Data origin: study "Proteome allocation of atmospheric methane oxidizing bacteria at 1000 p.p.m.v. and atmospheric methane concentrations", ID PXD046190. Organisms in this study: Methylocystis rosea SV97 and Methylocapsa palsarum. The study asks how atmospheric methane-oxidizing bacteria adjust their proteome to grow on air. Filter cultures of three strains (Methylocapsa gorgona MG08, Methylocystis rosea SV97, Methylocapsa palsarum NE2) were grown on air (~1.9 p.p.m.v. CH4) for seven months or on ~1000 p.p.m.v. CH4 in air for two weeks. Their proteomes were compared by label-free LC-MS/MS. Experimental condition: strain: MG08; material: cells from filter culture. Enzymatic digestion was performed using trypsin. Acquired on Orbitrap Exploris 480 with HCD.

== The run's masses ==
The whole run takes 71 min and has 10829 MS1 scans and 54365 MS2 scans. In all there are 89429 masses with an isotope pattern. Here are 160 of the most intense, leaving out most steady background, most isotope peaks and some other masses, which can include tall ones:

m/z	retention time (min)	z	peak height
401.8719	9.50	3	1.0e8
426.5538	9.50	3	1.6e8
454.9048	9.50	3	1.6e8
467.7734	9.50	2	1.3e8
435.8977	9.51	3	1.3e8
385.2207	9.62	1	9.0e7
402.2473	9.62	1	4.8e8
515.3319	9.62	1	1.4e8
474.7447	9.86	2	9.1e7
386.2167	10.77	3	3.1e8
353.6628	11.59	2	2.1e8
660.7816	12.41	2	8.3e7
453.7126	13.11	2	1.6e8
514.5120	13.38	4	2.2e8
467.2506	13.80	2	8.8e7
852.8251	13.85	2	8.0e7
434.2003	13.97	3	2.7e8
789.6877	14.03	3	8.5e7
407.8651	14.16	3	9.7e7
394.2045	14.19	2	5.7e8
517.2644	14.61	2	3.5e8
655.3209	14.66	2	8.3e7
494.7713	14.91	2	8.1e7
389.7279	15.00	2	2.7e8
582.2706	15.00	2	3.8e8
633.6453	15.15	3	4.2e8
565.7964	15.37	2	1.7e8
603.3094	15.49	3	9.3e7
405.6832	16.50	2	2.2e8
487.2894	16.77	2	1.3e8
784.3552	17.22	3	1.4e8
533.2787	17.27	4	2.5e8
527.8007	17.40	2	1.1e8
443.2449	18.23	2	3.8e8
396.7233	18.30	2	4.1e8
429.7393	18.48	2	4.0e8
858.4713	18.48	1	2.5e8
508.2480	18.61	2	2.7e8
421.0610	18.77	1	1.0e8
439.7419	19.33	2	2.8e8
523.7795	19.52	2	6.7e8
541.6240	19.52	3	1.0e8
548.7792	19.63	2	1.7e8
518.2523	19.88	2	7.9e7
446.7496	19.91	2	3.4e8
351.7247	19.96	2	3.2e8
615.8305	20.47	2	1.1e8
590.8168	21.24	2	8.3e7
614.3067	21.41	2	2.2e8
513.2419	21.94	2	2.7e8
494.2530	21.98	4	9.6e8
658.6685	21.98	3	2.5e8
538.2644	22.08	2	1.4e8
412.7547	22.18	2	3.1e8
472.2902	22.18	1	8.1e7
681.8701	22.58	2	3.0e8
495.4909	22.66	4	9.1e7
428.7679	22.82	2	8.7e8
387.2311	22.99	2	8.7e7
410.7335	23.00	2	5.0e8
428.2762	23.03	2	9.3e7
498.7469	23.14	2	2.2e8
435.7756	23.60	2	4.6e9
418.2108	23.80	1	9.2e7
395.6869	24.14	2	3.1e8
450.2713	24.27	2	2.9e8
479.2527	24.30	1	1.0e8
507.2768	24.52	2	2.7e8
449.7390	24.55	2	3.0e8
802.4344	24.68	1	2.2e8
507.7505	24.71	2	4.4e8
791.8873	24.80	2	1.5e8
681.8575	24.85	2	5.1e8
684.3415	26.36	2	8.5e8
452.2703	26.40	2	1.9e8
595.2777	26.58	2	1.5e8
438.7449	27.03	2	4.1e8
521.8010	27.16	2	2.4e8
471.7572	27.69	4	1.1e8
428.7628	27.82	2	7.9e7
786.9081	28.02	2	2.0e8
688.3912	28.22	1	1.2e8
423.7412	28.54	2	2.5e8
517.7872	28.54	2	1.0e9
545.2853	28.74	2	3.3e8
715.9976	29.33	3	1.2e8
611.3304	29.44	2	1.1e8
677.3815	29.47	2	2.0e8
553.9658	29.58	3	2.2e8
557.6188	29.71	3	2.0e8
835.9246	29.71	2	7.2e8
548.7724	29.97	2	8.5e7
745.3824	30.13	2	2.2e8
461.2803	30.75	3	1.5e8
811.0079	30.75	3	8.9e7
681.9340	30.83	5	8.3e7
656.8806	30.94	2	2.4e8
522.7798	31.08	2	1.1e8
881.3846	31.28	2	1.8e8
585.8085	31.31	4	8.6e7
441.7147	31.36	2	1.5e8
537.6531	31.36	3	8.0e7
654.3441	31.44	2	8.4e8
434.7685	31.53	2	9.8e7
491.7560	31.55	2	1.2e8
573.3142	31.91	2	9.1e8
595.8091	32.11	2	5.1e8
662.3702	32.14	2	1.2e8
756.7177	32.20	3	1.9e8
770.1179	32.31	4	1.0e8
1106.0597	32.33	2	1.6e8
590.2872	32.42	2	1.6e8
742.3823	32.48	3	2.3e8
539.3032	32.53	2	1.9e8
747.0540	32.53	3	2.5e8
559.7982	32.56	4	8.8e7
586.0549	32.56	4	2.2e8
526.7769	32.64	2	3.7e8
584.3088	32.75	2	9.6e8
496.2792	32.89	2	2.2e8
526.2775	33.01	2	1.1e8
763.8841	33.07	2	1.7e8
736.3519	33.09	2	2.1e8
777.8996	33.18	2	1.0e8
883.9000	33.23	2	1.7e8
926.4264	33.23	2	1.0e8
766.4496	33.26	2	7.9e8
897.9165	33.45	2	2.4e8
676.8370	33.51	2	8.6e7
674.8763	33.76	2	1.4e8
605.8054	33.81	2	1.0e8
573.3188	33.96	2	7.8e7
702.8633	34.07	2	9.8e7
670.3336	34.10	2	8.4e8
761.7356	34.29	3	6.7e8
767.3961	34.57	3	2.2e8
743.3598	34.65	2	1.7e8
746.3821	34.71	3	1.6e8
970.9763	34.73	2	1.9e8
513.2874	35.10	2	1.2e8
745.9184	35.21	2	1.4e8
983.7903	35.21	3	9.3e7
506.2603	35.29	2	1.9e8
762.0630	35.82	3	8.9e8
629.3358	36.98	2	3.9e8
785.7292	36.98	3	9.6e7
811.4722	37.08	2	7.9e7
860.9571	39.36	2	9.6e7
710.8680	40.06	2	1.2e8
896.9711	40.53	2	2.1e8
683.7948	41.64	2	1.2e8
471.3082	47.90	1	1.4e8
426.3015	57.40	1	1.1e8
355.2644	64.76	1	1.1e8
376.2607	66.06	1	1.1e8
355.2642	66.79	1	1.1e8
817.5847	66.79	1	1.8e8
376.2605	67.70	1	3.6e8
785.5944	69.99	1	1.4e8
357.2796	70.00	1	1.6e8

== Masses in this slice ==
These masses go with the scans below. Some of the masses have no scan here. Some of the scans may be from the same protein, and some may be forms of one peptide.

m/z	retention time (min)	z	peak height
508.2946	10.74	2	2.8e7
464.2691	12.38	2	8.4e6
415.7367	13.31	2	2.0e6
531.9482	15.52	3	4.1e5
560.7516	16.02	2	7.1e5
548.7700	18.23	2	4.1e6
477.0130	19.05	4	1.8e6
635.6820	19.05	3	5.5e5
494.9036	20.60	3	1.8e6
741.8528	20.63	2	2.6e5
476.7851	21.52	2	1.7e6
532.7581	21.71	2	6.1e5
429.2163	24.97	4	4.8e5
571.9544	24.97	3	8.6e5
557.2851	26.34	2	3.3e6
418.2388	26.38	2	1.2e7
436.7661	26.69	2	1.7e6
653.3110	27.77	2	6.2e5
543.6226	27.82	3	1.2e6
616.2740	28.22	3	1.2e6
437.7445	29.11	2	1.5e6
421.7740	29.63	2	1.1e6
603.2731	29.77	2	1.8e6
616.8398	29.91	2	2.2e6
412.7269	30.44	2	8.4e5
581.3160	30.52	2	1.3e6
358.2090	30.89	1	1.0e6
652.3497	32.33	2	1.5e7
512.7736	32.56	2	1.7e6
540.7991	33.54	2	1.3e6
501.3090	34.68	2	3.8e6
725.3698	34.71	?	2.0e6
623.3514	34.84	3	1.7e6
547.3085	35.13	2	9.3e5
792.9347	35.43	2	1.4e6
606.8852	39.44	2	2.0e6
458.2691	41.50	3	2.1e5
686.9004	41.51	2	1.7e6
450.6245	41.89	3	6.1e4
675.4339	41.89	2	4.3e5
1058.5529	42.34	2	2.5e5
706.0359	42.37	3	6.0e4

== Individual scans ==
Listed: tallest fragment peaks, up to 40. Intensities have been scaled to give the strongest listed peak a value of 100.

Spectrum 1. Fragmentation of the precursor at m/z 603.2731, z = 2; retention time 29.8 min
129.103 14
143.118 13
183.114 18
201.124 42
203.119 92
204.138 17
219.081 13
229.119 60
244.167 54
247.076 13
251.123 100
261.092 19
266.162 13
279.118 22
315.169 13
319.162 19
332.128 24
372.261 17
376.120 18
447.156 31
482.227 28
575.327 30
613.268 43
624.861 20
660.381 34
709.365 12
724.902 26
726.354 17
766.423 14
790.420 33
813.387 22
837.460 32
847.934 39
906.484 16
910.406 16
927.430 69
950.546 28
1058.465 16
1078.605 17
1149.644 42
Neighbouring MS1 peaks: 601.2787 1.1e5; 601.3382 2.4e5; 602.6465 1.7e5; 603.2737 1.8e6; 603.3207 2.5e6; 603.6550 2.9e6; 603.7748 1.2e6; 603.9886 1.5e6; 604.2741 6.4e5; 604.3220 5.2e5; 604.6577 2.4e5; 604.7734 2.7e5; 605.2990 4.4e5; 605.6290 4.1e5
Ranking:
1. FMNSIMYDGK: 99%
Protein: Small ribosomal subunit protein uS7 (rpsG, A0A1I3YEC1)
Fragment assignments:
- 251.123: a2
- 927.430: y8
- 613.268: y5
- 482.227: y4
- 279.118: b2
- 813.387: y7
- 319.162: y3
- 204.138: y2
- 726.354: y6
- 910.406: y8-NH3
- 1058.465: y9
- 129.103: y1-H2O
- 315.169: int NSI

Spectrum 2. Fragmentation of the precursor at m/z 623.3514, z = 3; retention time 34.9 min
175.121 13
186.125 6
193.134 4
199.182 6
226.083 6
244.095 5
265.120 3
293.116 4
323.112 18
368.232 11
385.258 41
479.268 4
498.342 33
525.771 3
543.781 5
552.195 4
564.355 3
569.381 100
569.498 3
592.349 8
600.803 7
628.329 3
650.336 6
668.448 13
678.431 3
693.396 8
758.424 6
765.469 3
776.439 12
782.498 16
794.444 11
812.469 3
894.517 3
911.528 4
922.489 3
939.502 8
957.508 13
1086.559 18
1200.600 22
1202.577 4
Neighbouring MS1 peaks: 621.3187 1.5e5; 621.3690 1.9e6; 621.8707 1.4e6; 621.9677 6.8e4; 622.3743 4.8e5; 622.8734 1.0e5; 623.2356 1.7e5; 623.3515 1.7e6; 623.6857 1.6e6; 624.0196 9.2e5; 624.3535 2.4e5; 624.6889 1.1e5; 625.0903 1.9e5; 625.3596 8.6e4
Ranking:
1. LLDHLTTYENVALPLR: 99%
Protein: Cell division ATP-binding protein FtsE (ftsE, A0A1I4A306)
Fragment assignments:
- 569.381: y5
- 385.258: y3
- 498.342: y4
- 1200.600: b10
- 1086.559: b9
- 782.498: y7
- 175.121: y1
- 957.508: b8
- 668.448: y6
- 776.439: b7-H2O
- 794.444: b7
- 368.232: y3-NH3
- 693.396: b6
- 592.349: b5
- 939.502: b8-H2O
- 600.803: b10(2+)
- 650.336: b11(2+)
- 226.083: int EN-H2O
- 199.182: a2
- 543.781: b9(2+)
- 244.095: int EN
- 193.134: y3(2+)
- 911.528: y8
- 293.116: int YE
- 479.268: b4
- 265.120: int TY
- 765.469: y7-NH3
- 564.355: a5
- 894.517: y8-NH3

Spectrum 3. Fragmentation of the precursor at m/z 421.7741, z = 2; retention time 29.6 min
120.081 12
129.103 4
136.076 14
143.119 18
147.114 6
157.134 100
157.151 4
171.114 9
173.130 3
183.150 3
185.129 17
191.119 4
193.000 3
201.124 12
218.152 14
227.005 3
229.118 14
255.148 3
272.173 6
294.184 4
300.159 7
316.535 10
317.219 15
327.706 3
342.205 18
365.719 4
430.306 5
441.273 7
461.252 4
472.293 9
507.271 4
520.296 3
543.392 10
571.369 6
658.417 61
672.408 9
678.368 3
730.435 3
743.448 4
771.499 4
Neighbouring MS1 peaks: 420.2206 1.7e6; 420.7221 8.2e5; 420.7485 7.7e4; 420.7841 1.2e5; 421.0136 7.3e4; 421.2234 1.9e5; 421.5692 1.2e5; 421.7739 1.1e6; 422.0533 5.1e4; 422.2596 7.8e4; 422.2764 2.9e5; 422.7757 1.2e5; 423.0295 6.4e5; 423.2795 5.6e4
Ranking:
1. AIDLIVAK: 99%
Protein: DNA topoisomerase 1 (topA, A0A1I4AKP7)
Fragment assignments:
- 157.134: a2
- 658.417: y6
- 342.205: int IDL
- 143.119: int VA-CO
- 185.129: b2
- 317.219: y3
- 218.152: y2
- 229.118: int ID
- 201.124: y2-NH3
- 543.392: y5
- 171.114: int VA
- 300.159: b3
- 441.273: int DLIV
- 147.114: y1
- 430.306: y4
- 129.103: y1-H2O
- 771.499: y7

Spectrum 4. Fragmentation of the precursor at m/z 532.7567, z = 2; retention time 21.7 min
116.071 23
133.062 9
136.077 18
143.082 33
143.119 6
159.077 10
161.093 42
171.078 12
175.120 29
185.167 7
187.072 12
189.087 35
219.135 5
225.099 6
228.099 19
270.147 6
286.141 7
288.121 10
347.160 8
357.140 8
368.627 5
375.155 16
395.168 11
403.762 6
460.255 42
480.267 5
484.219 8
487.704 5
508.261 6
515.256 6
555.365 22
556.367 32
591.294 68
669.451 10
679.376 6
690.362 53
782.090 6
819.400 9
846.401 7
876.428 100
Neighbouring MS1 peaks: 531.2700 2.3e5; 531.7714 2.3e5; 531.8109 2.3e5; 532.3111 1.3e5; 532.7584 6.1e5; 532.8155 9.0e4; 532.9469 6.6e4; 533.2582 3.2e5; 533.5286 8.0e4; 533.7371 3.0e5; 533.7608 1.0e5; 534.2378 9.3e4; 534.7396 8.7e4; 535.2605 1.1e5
Ranking:
1. STGEVMGLDR: 99%
Protein: Carbamoyl phosphate synthase large chain (carB, A0A1I3W604)
Fragment assignments:
- 876.428: y8
- 591.294: y5
- 690.362: y6
- 460.255: y4
- 161.093: a2
- 189.087: b2
- 175.120: y1
- 228.099: b3-H2O
- 375.155: b4
- 187.072: int GE
- 171.078: b2-H2O
- 288.121: int TGE
- 159.077: int TG
- 819.400: y7
- 357.140: b4-H2O
- 347.160: a4
- 286.141: int GEV

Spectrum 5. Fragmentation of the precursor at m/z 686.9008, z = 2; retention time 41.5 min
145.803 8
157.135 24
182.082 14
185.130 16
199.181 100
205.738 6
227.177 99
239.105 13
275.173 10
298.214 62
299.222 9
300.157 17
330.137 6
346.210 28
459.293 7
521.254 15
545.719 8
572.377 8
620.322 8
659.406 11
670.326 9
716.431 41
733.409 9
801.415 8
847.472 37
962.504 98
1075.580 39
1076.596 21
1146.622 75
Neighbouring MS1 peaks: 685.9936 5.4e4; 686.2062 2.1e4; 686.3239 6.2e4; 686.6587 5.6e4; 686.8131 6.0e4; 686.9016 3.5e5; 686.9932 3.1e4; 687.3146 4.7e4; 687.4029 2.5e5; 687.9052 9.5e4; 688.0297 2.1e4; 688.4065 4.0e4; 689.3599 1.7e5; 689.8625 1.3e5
Ranking:
1. LLALDMGSLIAGAK: 99%
Protein: Chaperone protein ClpB (clpB, A0A1I3YQK9)
Fragment assignments:
- 199.181: a2
- 227.177: b2
- 962.504: y10
- 1146.622: y12
- 298.214: b3
- 716.431: y8
- 1075.580: y11
- 847.472: y9
- 346.210: y4
- 157.135: int LA-CO
- 300.157: int ALD
- 185.130: int LA
- 659.406: y7
- 275.173: y3
- 572.377: y6
- 801.415: b8
- 459.293: y5

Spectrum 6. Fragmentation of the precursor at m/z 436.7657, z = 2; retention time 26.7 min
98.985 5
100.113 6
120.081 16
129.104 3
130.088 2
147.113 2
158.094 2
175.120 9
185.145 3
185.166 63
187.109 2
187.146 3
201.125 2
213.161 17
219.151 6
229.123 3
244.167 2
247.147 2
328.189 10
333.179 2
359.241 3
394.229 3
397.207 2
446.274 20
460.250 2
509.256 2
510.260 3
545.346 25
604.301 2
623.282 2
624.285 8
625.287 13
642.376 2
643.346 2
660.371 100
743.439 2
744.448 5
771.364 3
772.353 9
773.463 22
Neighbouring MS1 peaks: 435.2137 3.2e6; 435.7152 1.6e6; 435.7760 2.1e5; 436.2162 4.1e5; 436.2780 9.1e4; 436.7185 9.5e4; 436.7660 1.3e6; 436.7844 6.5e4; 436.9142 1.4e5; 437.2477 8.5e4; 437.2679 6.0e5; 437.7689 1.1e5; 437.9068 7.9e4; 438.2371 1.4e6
Ranking:
1. VLDVSIAR: 99%
Protein: Tol-Pal system protein TolQ (tolQ, A0A1I3VX19)
Fragment assignments:
- 660.371: y6
- 185.166: a2
- 545.346: y5
- 773.463: y7
- 446.274: y4
- 213.161: b2
- 328.189: b3
- 175.120: y1
- 359.241: y3
- 187.109: int VS
- 643.346: y6-NH3
- 201.125: int SI
- 158.094: y1-NH3

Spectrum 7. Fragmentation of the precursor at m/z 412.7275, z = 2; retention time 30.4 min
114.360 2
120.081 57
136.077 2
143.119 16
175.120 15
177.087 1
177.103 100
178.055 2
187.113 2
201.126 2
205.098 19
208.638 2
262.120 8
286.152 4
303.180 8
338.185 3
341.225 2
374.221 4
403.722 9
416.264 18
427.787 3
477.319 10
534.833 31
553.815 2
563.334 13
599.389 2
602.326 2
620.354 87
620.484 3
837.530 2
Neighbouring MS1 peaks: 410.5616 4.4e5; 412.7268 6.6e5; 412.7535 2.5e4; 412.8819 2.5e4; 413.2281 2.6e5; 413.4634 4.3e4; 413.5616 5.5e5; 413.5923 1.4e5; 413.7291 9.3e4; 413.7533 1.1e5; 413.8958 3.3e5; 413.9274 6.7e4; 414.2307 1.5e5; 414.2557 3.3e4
Ranking:
1. GFGFLQR: 95%
Protein: Glucans biosynthesis protein (SAMN05444581_11661, A0A1I4BSG3)
Fragment assignments:
- 177.103: a2
- 620.354: y5
- 120.081: F immonium
- 205.098: b2
- 416.264: y3
- 175.120: y1
- 563.334: y4
- 403.722: parent-H2O(2+)
- 262.120: b3
- 303.180: y2
- 286.152: y2-NH3

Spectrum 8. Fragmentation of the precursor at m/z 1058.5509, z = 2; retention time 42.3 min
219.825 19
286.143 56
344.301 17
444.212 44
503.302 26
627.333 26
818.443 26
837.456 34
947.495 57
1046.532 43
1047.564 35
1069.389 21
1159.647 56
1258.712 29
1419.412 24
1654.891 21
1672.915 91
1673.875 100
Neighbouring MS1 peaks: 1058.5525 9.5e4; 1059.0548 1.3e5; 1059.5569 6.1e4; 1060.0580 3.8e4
Ranking:
1. GIDASPTSEVLVEESVLGWK: 90%
Protein: Carbamoyl phosphate synthase large chain (carB, A0A1I3W604)
Fragment assignments:
- 1672.915: y15
- 947.495: y8
- 286.143: b3
- 1159.647: y10
- 444.212: b5
- 1258.712: y11
- 818.443: y7
- 503.302: y4
- 1654.891: y15-H2O

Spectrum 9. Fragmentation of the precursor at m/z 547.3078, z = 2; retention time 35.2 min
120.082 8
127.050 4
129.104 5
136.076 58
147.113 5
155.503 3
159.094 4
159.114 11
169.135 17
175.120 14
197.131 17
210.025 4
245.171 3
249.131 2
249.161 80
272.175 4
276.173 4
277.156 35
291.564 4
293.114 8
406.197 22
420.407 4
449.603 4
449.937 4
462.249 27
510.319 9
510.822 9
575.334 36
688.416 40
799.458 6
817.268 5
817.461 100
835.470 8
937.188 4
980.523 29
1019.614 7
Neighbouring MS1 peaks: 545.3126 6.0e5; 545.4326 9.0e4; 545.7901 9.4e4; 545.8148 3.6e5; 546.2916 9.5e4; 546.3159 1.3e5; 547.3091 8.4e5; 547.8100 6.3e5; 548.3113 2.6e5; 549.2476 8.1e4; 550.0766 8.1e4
Ranking:
1. LYELIWTR: 99%
Protein: DNA topoisomerase 1 (topA, A0A1I4AKP7)
Fragment assignments:
- 817.461: y6
- 249.161: a2
- 136.076: Y immonium
- 688.416: y5
- 575.334: y4
- 277.156: b2
- 980.523: y7
- 462.249: y3
- 406.197: b3
- 175.120: y1
- 293.114: int YE
- 799.458: y6-H2O
- 159.094: W immonium

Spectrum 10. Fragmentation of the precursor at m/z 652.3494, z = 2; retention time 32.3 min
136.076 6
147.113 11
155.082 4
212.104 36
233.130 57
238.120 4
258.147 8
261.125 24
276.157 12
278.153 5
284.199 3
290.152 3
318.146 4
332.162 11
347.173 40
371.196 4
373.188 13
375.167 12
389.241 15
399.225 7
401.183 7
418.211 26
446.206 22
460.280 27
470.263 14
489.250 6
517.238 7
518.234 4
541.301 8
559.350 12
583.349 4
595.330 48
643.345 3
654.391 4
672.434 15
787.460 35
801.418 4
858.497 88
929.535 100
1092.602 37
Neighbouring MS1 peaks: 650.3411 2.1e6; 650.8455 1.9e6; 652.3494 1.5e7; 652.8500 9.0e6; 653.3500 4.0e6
Ranking:
1. KEMGDAIVAELK: 85%
2. something else: 15%
Protein: 3-isopropylmalate dehydrogenase (leuB, A0ABX6EIH5, Methylocystis rosea)
Fragment assignments:
- 858.497: y8
- 460.280: y4
- 446.206: b4
- 389.241: y3
- 672.434: y6
- 373.188: b7(2+)
- 559.350: y5
- 147.113: y1
- 258.147: b2
- 399.225: int DAIV
- 284.199: int AIV
- 643.345: parent-H2O(2+)

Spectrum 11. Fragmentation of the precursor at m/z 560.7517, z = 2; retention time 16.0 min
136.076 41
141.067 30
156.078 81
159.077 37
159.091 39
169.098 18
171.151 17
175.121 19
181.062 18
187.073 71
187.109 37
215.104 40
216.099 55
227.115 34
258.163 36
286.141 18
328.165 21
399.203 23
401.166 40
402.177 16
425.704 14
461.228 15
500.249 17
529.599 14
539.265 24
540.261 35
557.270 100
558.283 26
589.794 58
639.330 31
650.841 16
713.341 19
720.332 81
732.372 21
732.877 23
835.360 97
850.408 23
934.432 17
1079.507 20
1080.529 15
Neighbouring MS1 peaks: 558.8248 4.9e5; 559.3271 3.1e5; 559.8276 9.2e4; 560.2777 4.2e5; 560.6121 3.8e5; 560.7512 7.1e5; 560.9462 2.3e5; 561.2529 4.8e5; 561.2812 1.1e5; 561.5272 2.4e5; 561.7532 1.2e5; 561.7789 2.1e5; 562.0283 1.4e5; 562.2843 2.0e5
Ranking:
1. ADVDYGTATAH: 99%
Protein: Small ribosomal subunit protein uS3 (rpsC, A0A1I3YCB0)
Fragment assignments:
- 557.270: y6
- 835.360: y8
- 720.332: y7
- 156.078: y1
- 187.073: b2
- 136.076: Y immonium
- 215.104: int DV
- 401.166: b4
- 159.077: a2
- 187.109: int DV-CO
- 227.115: y2
- 539.265: y6-H2O
- 399.203: y4
- 328.165: y3
- 286.141: b3
- 934.432: y9
- 500.249: y5

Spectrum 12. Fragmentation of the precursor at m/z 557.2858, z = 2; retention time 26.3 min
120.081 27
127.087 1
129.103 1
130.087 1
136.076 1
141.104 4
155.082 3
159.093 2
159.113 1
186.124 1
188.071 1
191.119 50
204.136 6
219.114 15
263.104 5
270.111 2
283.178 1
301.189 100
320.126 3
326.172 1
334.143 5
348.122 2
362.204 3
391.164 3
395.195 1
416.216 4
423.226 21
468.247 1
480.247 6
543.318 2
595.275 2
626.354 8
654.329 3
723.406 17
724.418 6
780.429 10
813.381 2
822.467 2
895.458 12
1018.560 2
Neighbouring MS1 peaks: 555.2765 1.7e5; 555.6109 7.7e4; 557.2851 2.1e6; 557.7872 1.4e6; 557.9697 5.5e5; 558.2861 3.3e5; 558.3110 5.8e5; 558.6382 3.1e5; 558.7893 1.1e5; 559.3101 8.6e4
Ranking: unknown

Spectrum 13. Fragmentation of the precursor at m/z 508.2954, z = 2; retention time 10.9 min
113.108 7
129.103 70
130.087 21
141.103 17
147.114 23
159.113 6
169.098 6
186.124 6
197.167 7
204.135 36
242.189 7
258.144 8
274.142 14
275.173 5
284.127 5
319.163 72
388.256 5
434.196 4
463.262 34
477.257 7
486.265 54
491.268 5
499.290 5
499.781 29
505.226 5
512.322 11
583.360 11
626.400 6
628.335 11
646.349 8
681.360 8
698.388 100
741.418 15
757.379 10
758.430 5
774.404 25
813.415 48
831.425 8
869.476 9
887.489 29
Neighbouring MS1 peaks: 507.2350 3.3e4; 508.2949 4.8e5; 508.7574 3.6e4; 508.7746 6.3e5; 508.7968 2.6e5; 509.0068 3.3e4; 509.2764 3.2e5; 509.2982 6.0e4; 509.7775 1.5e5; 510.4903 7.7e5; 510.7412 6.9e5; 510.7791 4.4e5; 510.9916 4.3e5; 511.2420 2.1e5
Ranking:
1. KLQEELQK: 99%
Protein: Invasion associated locus B family protein (F7D13_10325, A0ABX6EML4, Methylocystis rosea)
Fragment assignments:
- 129.103: y1-H2O
- 887.489: y7
- 499.781: parent-NH3(2+)
- 774.404: y6
- 147.114: y1
- 130.087: y1-NH3
- 741.418: b6
- 628.335: b5
- 757.379: y6-NH3
- 869.476: b7
- 646.349: y5
- 258.144: y2-NH3
- 242.189: b2
- 388.256: y3
- 275.173: y2
- 499.290: b4

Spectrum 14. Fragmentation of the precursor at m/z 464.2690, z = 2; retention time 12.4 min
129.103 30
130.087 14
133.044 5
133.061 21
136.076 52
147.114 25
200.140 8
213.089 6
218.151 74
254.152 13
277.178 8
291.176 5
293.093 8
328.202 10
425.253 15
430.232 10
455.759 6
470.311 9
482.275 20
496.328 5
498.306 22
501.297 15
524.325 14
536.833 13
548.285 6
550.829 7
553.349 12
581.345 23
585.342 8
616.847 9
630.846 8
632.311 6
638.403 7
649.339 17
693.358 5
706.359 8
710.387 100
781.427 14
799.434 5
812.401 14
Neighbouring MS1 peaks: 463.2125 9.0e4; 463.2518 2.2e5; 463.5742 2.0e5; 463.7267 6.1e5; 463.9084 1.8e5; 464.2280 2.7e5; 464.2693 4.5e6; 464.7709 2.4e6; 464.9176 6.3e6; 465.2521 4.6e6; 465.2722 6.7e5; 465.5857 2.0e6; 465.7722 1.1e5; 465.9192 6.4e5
Ranking:
1. REVIPDAK: 90%
Protein: Small ribosomal subunit protein uS7 (rpsG, A0A1I3YEC1)
Fragment assignments:
- 710.387: b6
- 218.151: y2
- 129.103: y1-H2O
- 147.114: y1
- 498.306: b4
- 130.087: y1-NH3
- 781.427: b7
- 430.232: y4
- 470.311: a4
- 200.140: y2-H2O
- 213.089: int PD
- 455.759: parent-NH3(2+)
- 693.358: b6-NH3

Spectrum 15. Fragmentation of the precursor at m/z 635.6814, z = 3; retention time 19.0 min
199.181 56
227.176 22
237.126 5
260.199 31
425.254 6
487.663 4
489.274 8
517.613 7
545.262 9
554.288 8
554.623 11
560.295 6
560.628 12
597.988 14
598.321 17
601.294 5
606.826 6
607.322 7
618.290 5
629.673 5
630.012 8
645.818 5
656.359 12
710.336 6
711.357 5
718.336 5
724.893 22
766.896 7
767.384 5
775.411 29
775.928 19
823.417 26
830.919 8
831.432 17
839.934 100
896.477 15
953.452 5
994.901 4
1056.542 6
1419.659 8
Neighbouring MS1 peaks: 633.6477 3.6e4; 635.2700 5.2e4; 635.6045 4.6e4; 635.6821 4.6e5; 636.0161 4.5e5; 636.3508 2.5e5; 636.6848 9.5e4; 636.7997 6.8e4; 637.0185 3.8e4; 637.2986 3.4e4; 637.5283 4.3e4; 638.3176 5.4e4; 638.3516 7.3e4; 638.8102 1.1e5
Ranking:
1. LIETHVRPAVANDGGDIK: 99%
Protein: Fe-S cluster biogenesis protein NfuA, 4Fe-4S-binding domain (SAMN05444581_107109, A0A1I3Z6B0)
Fragment assignments:
- 839.934: y16(2+)
- 199.181: a2
- 260.199: y2
- 775.411: y15(2+)
- 823.417: b16(2+)
- 227.176: b2
- 724.893: y14(2+)
- 598.321: y17(3+) iso1
- 831.432: y16-NH3(2+)
- 896.477: y17(2+)
- 597.988: y17(3+)
- 656.359: y13(2+)
- 830.919: y16-H2O(2+)
- 489.274: y5
- 630.012: parent-NH3(3+)
- 607.322: y12(2+) iso1
- 766.896: y15-NH3(2+)
- 560.295: y16(3+)
- 606.826: y12(2+)
- 1056.542: y11
- 425.254: b7(2+)
- 629.673: parent-H2O(3+)
- 718.336: y7

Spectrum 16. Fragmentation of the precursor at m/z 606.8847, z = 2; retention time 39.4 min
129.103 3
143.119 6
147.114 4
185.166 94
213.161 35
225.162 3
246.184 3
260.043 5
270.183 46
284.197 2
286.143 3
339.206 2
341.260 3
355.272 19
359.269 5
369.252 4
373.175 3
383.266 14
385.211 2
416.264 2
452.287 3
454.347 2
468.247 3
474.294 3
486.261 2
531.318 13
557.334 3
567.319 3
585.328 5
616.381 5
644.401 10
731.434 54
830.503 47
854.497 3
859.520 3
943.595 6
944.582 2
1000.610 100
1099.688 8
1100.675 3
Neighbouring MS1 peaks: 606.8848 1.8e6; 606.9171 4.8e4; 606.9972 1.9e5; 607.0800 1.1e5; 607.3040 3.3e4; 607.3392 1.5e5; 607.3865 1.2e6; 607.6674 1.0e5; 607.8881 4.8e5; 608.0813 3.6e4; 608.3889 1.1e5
Ranking:
1. LVGLVSIGDIVK: 99%
Protein: CBS domain-containing protein (SAMN05444581_11829, A0A1I4C6P1)
Fragment assignments:
- 1000.610: y10
- 185.166: a2
- 731.434: y7
- 830.503: y8
- 270.183: b3
- 213.161: b2
- 355.272: a4
- 383.266: b4
- 531.318: y5
- 644.401: y6
- 1099.688: y11
- 943.595: y9
- 359.269: y3
- 147.114: y1
- 369.252: int VGLV
- 341.260: y3-H2O
- 129.103: y1-H2O
- 246.184: y2
- 854.497: b9
- 373.175: int SIGD
- 286.143: int IGD
- 474.294: y4
- 385.211: int GDIV

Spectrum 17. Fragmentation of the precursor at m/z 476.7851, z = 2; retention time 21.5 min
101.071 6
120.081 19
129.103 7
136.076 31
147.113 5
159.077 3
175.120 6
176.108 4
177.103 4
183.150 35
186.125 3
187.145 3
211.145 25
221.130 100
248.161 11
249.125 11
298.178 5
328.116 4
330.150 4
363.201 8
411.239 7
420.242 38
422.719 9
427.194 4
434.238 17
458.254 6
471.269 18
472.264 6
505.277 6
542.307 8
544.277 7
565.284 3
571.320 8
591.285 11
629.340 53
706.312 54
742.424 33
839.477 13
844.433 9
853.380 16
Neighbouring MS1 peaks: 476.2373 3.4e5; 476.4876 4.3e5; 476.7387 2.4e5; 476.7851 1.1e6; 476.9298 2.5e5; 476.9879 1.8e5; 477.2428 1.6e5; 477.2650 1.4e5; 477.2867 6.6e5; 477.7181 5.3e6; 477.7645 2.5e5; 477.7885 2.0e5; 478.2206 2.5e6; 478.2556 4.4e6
Ranking:
1. LPLSAPQAR: 99%
Protein: DNA gyrase subunit A (gyrA, A0A1I3WER6)
Fragment assignments:
- 629.340: y6
- 420.242: y8(2+)
- 183.150: a2
- 742.424: y7
- 211.145: b2
- 471.269: y4
- 839.477: y8
- 542.307: y5
- 363.201: y7-NH3(2+)
- 411.239: y8-H2O(2+)
- 175.120: y1
- 101.071: Q immonium
- 298.178: int PLS

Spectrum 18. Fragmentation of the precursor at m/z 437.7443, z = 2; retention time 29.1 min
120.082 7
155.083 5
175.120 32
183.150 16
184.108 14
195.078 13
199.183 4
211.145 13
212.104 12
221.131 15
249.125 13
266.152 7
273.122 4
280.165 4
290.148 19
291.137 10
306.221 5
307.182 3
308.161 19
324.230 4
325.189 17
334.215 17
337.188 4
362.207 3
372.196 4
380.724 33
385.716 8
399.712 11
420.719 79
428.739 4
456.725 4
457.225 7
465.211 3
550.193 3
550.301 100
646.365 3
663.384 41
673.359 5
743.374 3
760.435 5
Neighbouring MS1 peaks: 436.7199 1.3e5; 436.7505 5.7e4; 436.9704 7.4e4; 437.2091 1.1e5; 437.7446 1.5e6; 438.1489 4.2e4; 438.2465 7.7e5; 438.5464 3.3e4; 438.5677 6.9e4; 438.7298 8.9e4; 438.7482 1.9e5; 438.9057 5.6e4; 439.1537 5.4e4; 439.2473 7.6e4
Ranking:
1. NPLLFDR: 95%
Protein: Carbamoyl phosphate synthase large chain (carB, A0A1I3W604)
Fragment assignments:
- 550.301: y4
- 663.384: y5
- 380.724: y6(2+)
- 175.120: y1
- 290.148: y2
- 308.161: b3-NH3
- 325.189: b3
- 183.150: int PL-CO
- 184.108: a2
- 211.145: int PL
- 195.078: b2-NH3
- 212.104: b2
- 120.082: F immonium
- 760.435: y6
- 273.122: y2-NH3
- 428.739: parent-H2O(2+)
- 324.230: int PLL
- 307.182: b3-H2O
- 646.365: y5-NH3

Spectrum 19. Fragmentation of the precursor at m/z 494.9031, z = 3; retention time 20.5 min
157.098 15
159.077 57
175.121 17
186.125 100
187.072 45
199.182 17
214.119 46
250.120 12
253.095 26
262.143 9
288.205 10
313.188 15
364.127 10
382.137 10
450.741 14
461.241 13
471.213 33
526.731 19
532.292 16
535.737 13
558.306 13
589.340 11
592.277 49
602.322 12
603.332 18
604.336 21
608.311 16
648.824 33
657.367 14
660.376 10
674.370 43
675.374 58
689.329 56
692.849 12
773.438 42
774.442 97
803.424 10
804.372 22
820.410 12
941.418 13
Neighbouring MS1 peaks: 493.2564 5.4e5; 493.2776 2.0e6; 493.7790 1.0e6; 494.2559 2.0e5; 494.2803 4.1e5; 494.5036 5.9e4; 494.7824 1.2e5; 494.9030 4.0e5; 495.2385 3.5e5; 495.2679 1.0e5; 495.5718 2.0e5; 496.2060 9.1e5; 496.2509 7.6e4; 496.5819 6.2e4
Ranking:
1. GEILEHDPMAQDK: 99%
Protein: Small ribosomal subunit protein uS3 (rpsC, A0A1I3YCB0)
Fragment assignments:
- 159.077: a2
- 689.329: y6
- 592.277: y5
- 187.072: b2
- 648.824: y11(2+)
- 471.213: y8(2+)
- 526.731: y9-H2O(2+)
- 461.241: y4
- 535.737: y9(2+)
- 941.418: y8
- 382.137: int EHD
- 364.127: int EHD-H2O
- 262.143: y2

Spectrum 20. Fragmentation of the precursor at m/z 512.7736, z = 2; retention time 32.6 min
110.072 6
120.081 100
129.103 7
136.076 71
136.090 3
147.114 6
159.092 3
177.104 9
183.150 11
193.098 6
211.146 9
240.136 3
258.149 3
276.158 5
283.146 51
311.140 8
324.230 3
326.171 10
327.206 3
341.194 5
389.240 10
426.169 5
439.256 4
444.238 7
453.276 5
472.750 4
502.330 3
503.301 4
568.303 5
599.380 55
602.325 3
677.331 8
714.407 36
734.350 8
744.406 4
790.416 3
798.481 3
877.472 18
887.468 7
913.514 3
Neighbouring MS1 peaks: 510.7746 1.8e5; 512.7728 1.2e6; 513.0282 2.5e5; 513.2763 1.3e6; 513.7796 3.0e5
Ranking:
1. FYDPLLEK: 99%
Protein: Pyruvate carboxylase (SAMN05444581_107162, A0A1I3Z953)
Fragment assignments:
- 120.081: F immonium
- 136.076: Y immonium
- 599.380: y5
- 283.146: a2
- 714.407: y6
- 877.472: y7
- 183.150: int PL-CO
- 326.171: int DPL
- 389.240: y3
- 211.146: int PL
- 311.140: b2
- 129.103: y1-H2O
- 147.114: y1
- 453.276: int PLLE
- 276.158: y2
- 426.169: b3
- 439.256: int DPLL
- 502.330: y4
- 258.149: y2-H2O
- 324.230: int PLL

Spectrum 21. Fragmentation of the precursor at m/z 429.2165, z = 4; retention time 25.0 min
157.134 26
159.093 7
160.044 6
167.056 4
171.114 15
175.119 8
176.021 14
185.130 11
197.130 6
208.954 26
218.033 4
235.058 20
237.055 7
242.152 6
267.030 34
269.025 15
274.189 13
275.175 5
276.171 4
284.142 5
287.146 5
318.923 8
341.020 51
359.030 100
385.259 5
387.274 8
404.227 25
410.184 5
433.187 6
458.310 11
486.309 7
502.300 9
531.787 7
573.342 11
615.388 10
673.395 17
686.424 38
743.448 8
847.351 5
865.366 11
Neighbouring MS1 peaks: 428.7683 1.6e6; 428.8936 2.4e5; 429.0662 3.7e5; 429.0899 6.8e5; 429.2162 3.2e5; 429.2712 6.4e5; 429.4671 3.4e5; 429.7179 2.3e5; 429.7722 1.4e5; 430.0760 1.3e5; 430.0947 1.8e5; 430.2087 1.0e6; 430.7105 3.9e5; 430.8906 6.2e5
Ranking:
1. YHPHGDSAIYDALVR: 90%
Protein: DNA gyrase subunit A (gyrA, A0A1I3WER6)
Fragment assignments:
- 274.189: y2
- 458.310: y4
- 865.366: b8
- 573.342: y5
- 175.119: y1
- 387.274: y3
- 433.187: b8(2+)
- 847.351: b8-H2O

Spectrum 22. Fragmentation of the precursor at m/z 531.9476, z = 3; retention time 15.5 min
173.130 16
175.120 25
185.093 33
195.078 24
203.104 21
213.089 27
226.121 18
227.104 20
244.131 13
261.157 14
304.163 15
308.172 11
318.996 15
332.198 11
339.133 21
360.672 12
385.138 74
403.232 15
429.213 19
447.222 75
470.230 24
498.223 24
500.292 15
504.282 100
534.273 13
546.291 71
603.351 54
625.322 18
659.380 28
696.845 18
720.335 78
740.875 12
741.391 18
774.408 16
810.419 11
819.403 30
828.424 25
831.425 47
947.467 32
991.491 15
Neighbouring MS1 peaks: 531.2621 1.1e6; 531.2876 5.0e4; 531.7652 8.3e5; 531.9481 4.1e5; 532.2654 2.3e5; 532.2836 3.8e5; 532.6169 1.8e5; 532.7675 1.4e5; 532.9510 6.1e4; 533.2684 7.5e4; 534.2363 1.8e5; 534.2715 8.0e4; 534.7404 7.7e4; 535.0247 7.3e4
Ranking:
1. IAQK[+57.0215]AGDSYVTVER: 40%
2. IAQKAGD[+57.0215]SYVTVER: 30%
3. something else: 30%
Same sequence; the site is what is uncertain.
Protein: Chaperone protein ClpB (clpB, A0A1I3YQK9), if the peptide is right
Fragment assignments for the first candidate:
- 504.282: y4
- 603.351: y5
- 175.120: y1
- 828.424: b8
- 429.213: int K[+57.0215]AGD
- 696.845: y12-NH3(2+)
- 741.391: b7
- 403.232: y3
- 991.491: b9
- 304.163: y2
- 244.131: y4-NH3(2+)
- 740.875: y13(2+)
- 810.419: b8-H2O

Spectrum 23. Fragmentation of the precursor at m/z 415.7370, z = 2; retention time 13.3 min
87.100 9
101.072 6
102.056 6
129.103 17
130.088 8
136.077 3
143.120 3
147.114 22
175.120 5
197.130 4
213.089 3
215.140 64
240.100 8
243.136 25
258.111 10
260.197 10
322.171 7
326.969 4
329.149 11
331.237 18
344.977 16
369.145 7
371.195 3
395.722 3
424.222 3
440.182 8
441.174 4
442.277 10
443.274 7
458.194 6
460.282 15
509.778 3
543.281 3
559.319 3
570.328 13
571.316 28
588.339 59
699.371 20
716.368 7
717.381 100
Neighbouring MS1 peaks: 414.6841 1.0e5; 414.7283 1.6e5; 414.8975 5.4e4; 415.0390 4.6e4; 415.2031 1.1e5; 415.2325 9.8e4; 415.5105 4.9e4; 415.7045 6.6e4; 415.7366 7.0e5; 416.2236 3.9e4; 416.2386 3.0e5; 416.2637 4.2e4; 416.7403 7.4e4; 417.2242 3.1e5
Ranking:
1. IEQEALK: 99%
Protein: Chaperone protein ClpB (clpB, A0A1I3YQK9)
Fragment assignments:
- 717.381: y6
- 215.140: a2
- 588.339: y5
- 571.316: y5-NH3
- 243.136: b2
- 147.114: y1
- 699.371: y6-H2O
- 331.237: y3
- 129.103: y1-H2O
- 460.282: y4
- 570.328: y5-H2O
- 329.149: int QEA
- 260.197: y2
- 258.111: int EQ
- 130.088: y1-NH3
- 240.100: int EQ-H2O
- 101.072: Q immonium
- 102.056: E immonium
- 458.194: int EQEA
- 371.195: b3

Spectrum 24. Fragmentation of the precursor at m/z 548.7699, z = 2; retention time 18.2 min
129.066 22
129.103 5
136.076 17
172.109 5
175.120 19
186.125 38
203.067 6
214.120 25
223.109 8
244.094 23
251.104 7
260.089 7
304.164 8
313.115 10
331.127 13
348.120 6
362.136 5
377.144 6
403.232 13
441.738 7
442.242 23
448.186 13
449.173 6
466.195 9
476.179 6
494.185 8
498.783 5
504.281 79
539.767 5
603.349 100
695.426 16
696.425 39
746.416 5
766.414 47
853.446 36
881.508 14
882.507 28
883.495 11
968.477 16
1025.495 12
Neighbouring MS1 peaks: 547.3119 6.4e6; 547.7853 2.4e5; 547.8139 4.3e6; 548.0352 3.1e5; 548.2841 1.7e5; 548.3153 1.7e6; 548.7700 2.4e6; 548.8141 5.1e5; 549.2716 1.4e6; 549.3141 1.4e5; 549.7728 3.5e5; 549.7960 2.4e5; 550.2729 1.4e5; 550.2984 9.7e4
Ranking:
1. AGDSYVTVER: 99%
Protein: Chaperone protein ClpB (clpB, A0A1I3YQK9)
Fragment assignments:
- 603.349: y5
- 504.281: y4
- 766.414: y6
- 853.446: y7
- 244.094: b3
- 129.066: b2
- 175.120: y1
- 136.076: Y immonium
- 968.477: y8
- 331.127: b4
- 403.232: y3
- 1025.495: y9
- 313.115: b4-H2O
- 466.195: a5
- 304.164: y2
- 494.185: b5
- 223.109: int SY-CO
- 260.089: int GDS
- 251.104: int SY
- 476.179: b5-H2O
- 203.067: int DS
- 539.767: parent-H2O(2+)

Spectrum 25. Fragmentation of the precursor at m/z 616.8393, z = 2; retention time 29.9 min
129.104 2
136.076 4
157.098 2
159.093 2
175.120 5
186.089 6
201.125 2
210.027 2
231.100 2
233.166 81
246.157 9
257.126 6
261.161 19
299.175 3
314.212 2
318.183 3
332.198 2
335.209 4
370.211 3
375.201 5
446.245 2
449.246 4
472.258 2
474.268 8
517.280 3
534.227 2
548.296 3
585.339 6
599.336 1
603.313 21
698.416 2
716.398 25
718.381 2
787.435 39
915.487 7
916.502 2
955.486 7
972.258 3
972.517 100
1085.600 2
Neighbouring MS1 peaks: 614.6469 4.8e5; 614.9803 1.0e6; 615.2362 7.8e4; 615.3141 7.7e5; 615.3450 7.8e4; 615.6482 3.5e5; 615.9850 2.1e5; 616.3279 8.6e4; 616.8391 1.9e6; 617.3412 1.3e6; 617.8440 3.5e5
Ranking:
1. FIGQAIEVEAR: 99%
Protein: Aspartyl/glutamyl-tRNA(Asn/Gln) amidotransferase subunit B (gatB, A0ABX6EMG2, Methylocystis rosea)
Fragment assignments:
- 972.517: y9
- 233.166: a2
- 787.435: y7
- 716.398: y6
- 603.313: y5
- 261.161: b2
- 246.157: y2
- 474.268: y4
- 955.486: y9-NH3
- 915.487: y8
- 186.089: int GQ
- 257.126: int GQA
- 375.201: y3
- 175.120: y1
- 449.246: y8-H2O(2+)
- 299.175: int IGQ
- 318.183: b3
- 517.280: b5
- 370.211: int IGQA
- 446.245: b4
- 1085.600: y10

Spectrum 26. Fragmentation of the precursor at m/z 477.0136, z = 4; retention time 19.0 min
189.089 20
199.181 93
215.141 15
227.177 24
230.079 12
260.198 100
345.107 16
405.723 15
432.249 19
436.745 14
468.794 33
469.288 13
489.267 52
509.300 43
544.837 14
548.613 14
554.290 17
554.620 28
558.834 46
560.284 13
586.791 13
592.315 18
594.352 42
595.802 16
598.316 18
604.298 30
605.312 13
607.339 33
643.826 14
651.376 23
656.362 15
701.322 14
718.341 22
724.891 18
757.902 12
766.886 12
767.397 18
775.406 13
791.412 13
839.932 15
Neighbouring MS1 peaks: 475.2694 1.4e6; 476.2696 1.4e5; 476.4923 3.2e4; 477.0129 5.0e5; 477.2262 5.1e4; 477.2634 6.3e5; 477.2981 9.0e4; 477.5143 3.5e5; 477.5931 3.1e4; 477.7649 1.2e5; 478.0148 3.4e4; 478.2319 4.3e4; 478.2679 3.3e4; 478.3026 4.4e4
The same neutral mass as scan 15, in a different charge state and at about the same time. Recurring here: that scan's y2, y5, y7, y13(2+), y14(2+), y15(2+), y16(2+) and y16(3+).
Ranking:
1. LIETHVRPAVANDGGDIK: 99%
Protein: Fe-S cluster biogenesis protein NfuA, 4Fe-4S-binding domain (SAMN05444581_107109, A0A1I3Z6B0)
Fragment assignments:
- 260.198: y2
- 199.181: a2
- 489.267: y5
- 558.834: b10(2+)
- 509.300: b9(2+)
- 594.352: b11(2+)
- 604.298: y6
- 227.177: b2
- 651.376: b12(2+)
- 718.341: y7
- 432.249: y4
- 598.316: y12-NH3(2+)
- 724.891: y14(2+)
- 345.107: int DGGD
- 839.932: y16(2+)
- 656.362: y13(2+)
- 701.322: y7-NH3
- 775.406: y15(2+)
- 560.284: y16(3+)
- 766.886: y15-NH3(2+)
- 230.079: int ND

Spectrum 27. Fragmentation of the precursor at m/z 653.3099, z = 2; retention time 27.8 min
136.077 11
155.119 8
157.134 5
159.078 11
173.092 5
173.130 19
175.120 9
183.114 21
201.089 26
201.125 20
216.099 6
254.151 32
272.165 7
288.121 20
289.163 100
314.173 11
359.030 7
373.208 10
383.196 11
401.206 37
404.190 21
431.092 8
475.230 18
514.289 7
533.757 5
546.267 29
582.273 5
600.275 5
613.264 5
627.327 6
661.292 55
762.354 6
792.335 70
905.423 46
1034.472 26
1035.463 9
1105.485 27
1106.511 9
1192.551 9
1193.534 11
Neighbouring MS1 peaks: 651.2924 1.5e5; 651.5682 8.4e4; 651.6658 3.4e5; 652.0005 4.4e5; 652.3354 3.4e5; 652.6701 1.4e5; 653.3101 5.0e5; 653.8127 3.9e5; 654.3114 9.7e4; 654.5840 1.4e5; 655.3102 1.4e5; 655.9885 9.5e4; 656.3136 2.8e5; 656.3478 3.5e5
Ranking:
1. LSAELMDAAN[+0.9840]NR: 95%
Protein: Small ribosomal subunit protein uS7 (rpsG, A0A1I3YEC1)
Fragment assignments:
- 289.163: y2
- 792.335: y7
- 661.292: y6
- 905.423: y8
- 401.206: b4
- 254.151: b3-H2O
- 546.267: y5
- 1105.485: y10
- 1034.472: y9
- 201.089: int AE
- 404.190: y3
- 183.114: b2-H2O
- 201.125: b2
- 288.121: int SAE
- 173.130: a2
- 475.230: y4
- 383.196: b4-H2O
- 314.173: int AEL
- 159.078: int SA
- 373.208: a4
- 1192.551: y11
- 175.120: y1
- 272.165: b3
- 514.289: b5
- 627.327: b6-H2O
- 173.092: int AE-CO

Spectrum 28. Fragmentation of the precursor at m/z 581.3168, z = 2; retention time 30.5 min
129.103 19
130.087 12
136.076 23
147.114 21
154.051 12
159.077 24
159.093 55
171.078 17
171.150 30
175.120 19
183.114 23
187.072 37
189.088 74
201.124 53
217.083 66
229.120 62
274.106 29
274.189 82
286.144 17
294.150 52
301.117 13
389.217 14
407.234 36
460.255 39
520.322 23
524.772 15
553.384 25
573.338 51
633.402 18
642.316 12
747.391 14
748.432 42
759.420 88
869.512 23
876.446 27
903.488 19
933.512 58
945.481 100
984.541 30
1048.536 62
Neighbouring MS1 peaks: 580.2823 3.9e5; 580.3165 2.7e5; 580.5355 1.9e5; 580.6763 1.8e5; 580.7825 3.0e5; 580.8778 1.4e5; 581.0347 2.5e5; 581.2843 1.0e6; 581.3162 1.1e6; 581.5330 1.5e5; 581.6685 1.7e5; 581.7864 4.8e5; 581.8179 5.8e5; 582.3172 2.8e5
Ranking:
1. IDGQDLLIM[+15.9949]K: 99%
Protein: Co-chaperonin GroES (groES, A0A1I3WUG5)
Fragment assignments:
- 229.120: b2
- 1048.536: y9
- 933.512: y8
- 201.124: a2
- 294.150: y2
- 748.432: y6
- 407.234: y3
- 984.541: y9-CH4SO
- 520.322: y4
- 869.512: y8-CH4SO
- 147.114: y1
- 129.103: y1-H2O
- 633.402: y5
- 286.144: b3
- 524.772: y9(2+)
- 301.117: int DGQ
- 642.316: b6
- 130.087: y1-NH3

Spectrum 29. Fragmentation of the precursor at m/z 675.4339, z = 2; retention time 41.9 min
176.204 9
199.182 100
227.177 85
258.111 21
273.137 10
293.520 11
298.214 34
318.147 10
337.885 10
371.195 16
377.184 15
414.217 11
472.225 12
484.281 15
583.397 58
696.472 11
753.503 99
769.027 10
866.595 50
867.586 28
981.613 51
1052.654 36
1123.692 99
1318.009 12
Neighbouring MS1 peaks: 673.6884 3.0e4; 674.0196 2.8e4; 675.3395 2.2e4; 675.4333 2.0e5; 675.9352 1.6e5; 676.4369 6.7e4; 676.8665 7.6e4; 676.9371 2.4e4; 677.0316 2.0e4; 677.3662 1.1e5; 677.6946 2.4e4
Ranking:
1. LIAADLGLPLVVR: 99%
Protein: Carbamoyl phosphate synthase large chain (carB, A0A1I3W604)
Fragment assignments:
- 199.182: a2
- 753.503: y7
- 1123.692: y11
- 227.177: b2
- 583.397: y5
- 981.613: y9
- 866.595: y8
- 1052.654: y10
- 298.214: b3
- 258.111: int AAD
- 371.195: int IAAD
- 484.281: b5

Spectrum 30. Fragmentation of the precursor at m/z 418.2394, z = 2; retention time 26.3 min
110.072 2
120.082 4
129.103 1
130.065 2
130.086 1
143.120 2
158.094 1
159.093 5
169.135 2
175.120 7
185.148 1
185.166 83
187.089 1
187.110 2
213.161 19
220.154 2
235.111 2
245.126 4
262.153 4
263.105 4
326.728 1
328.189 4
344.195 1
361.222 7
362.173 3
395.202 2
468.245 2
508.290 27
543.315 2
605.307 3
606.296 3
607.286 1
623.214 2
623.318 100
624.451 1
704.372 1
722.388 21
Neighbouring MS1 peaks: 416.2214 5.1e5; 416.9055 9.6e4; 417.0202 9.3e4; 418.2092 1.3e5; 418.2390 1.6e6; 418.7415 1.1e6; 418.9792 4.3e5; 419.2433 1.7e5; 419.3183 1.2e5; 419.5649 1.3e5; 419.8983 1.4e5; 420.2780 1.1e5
Ranking:
1. VIDFVSR: 90%
2. IVDFVSR: 5%
The peaks leave doubt about the order of one residue pair.
Protein: Outer membrane protein assembly factor BamE, lipoprotein component of the BamABCDE complex (SAMN05444581_10553, A0A1I3Y741)
Fragment assignments for the first candidate:
- 623.318: y5
- 185.166: a2
- 508.290: y4
- 213.161: b2
- 361.222: y3
- 175.120: y1
- 263.105: int DF
- 262.153: y2
- 328.189: b3
- 245.126: y2-NH3
- 120.082: F immonium
- 606.296: y5-NH3
- 605.307: y5-H2O
- 362.173: int DFV
- 235.111: int DF-CO
- 187.110: int VS
- 344.195: y3-NH3
- 158.094: y1-NH3

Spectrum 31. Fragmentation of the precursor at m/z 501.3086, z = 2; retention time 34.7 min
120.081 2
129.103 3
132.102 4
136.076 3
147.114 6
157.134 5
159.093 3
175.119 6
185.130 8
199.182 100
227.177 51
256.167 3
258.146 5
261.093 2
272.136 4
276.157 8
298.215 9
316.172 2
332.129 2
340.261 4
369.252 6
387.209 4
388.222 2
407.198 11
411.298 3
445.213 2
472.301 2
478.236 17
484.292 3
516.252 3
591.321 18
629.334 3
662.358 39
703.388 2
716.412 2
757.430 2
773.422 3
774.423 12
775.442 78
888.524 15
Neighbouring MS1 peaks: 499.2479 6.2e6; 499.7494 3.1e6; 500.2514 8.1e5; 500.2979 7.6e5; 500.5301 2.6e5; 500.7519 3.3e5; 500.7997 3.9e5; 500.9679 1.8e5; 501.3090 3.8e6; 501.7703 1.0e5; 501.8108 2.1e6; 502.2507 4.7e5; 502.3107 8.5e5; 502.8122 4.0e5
Ranking:
1. LLLALAMEK: 99%
Protein: Chaperone protein ClpB (clpB, A0A1I3YQK9)
Fragment assignments:
- 199.182: a2
- 775.442: y7
- 227.177: b2
- 662.358: y6
- 591.321: y5
- 478.236: y4
- 888.524: y8
- 407.198: y3
- 298.215: int LLA
- 185.130: int LA
- 276.157: y2
- 369.252: int LALA
- 147.114: y1
- 157.134: int LA-CO
- 258.146: y2-H2O
- 340.261: b3
- 387.209: int ALAM
- 256.167: int ALA
- 411.298: b4
- 129.103: y1-H2O
- 332.129: int AME
- 388.222: y7(2+)
- 445.213: int LAME
- 261.093: int ME
- 316.172: int LAM
- 757.430: y7-H2O

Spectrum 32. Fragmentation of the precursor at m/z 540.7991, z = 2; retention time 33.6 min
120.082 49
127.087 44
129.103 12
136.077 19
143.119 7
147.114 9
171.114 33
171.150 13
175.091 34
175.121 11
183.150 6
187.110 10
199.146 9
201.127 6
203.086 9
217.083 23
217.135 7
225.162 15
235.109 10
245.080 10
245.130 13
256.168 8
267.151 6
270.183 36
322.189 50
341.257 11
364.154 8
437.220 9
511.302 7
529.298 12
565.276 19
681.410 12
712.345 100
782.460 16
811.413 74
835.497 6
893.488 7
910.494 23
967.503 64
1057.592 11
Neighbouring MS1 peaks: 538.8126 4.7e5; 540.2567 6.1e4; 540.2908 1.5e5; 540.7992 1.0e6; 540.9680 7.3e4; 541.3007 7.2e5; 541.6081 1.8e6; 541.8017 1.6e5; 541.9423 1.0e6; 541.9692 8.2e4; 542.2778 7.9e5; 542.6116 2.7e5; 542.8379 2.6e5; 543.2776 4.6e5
Ranking:
1. IGVVFQDFR: 99%
Protein: Cell division ATP-binding protein FtsE (ftsE, A0A1I4A306)
Fragment assignments:
- 712.345: y5
- 811.413: y6
- 967.503: y8
- 322.189: y2
- 120.082: F immonium
- 270.183: b3
- 171.114: b2
- 910.494: y7
- 565.276: y4
- 171.150: int VV-CO
- 175.121: y1
- 199.146: int VV
- 437.220: y3
- 256.168: int GVV
- 143.119: a2

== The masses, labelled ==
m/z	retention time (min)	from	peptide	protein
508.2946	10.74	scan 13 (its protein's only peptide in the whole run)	KLQEELQK	Invasion associated locus B family protein (A0ABX6EML4) (rests on one peptide)
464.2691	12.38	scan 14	REVIPDAK	rpsG
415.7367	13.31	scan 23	IEQEALK	clpB
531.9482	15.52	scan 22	IAQK[+57.0215]AGDSYVTVER (only a guess)	clpB, if the peptide is right
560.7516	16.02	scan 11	ADVDYGTATAH	rpsC
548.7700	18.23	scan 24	AGDSYVTVER	clpB
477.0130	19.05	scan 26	LIETHVRPAVANDGGDIK	Fe-S cluster biogenesis protein NfuA, 4Fe-4S-binding domain (A0A1I3Z6B0)
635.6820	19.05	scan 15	LIETHVRPAVANDGGDIK	Fe-S cluster biogenesis protein NfuA, 4Fe-4S-binding domain (A0A1I3Z6B0)
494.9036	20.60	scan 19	GEILEHDPMAQDK	rpsC
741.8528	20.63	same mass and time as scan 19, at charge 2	GEILEHDPMAQDK	rpsC
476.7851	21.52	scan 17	LPLSAPQAR	gyrA
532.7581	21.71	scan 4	STGEVMGLDR	carB
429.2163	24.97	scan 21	YHPHGDSAIYDALVR	gyrA
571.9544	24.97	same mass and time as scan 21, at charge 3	YHPHGDSAIYDALVR	gyrA
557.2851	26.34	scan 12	unlabelled	-
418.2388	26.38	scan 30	VIDFVSR	Outer membrane protein assembly factor BamE, lipoprotein component of the BamABCDE complex (A0A1I3Y741)
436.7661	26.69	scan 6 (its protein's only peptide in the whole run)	VLDVSIAR	tolQ (rests on one peptide)
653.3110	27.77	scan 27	LSAELMDAAN[+0.9840]NR	rpsG
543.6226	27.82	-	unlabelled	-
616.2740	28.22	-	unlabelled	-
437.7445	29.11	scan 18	NPLLFDR	carB
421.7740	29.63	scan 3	AIDLIVAK	topA
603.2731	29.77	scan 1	FMNSIMYDGK	rpsG
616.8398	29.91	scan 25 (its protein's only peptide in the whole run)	FIGQAIEVEAR	gatB (rests on one peptide)
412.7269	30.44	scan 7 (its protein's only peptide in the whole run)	GFGFLQR	Glucans biosynthesis protein (A0A1I4BSG3) (rests on one peptide)
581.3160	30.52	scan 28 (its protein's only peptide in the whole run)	IDGQDLLIM[+15.9949]K	groES (rests on one peptide)
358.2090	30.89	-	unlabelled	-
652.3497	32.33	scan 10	KEMGDAIVAELK	leuB
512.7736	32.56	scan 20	FYDPLLEK	Pyruvate carboxylase (A0A1I3Z953)
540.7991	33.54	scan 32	IGVVFQDFR	ftsE
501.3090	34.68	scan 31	LLLALAMEK	clpB
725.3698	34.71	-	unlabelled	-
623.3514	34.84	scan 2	LLDHLTTYENVALPLR	ftsE
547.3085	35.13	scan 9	LYELIWTR	topA
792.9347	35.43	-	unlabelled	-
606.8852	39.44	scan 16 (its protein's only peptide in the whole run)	LVGLVSIGDIVK	CBS domain-containing protein (A0A1I4C6P1) (rests on one peptide)
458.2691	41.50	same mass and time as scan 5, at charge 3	LLALDMGSLIAGAK	clpB
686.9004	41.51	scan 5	LLALDMGSLIAGAK	clpB
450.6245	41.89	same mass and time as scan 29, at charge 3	LIAADLGLPLVVR	carB
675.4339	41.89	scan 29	LIAADLGLPLVVR	carB
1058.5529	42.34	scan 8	GIDASPTSEVLVEESVLGWK	carB
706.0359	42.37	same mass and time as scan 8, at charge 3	GIDASPTSEVLVEESVLGWK	carB

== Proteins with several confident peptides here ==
- Scans 1, 14 and 27: 3 peptides of Small ribosomal subunit protein uS7 (rpsG, A0A1I3YEC1). These scans cover residues 10-17, 26-35 and 120-131 of its 156 residues.
- Scans 2 and 32: 2 peptides of Cell division ATP-binding protein FtsE (ftsE, A0A1I4A306). These scans cover residues 81-105 of its 220 residues.
- Scans 3 and 9: 2 peptides of DNA topoisomerase 1 (topA, A0A1I4AKP7). These scans cover residues 376-383 and 758-765 of its 989 residues.
- Scans 4, 8, 18 and 29: 4 peptides of Carbamoyl phosphate synthase large chain (carB, A0A1I3W604). These scans cover residues 200-219, 718-730, 784-790 and 948-957 of its 1107 residues.
- Scans 5, 23, 24 and 31: 4 peptides of Chaperone protein ClpB (clpB, A0A1I3YQK9). These scans cover residues 102-120, 239-252 and 426-432 of its 866 residues. Scan 22 may belong here too.
- Scans 11 and 19: 2 peptides of Small ribosomal subunit protein uS3 (rpsC, A0A1I3YCB0). These scans cover residues 180-190 and 205-217 of its 240 residues.
- Scans 17 and 21: 2 peptides of DNA gyrase subunit A (gyrA, A0A1I3WER6). These scans cover residues 85-99 and 606-614 of its 924 residues.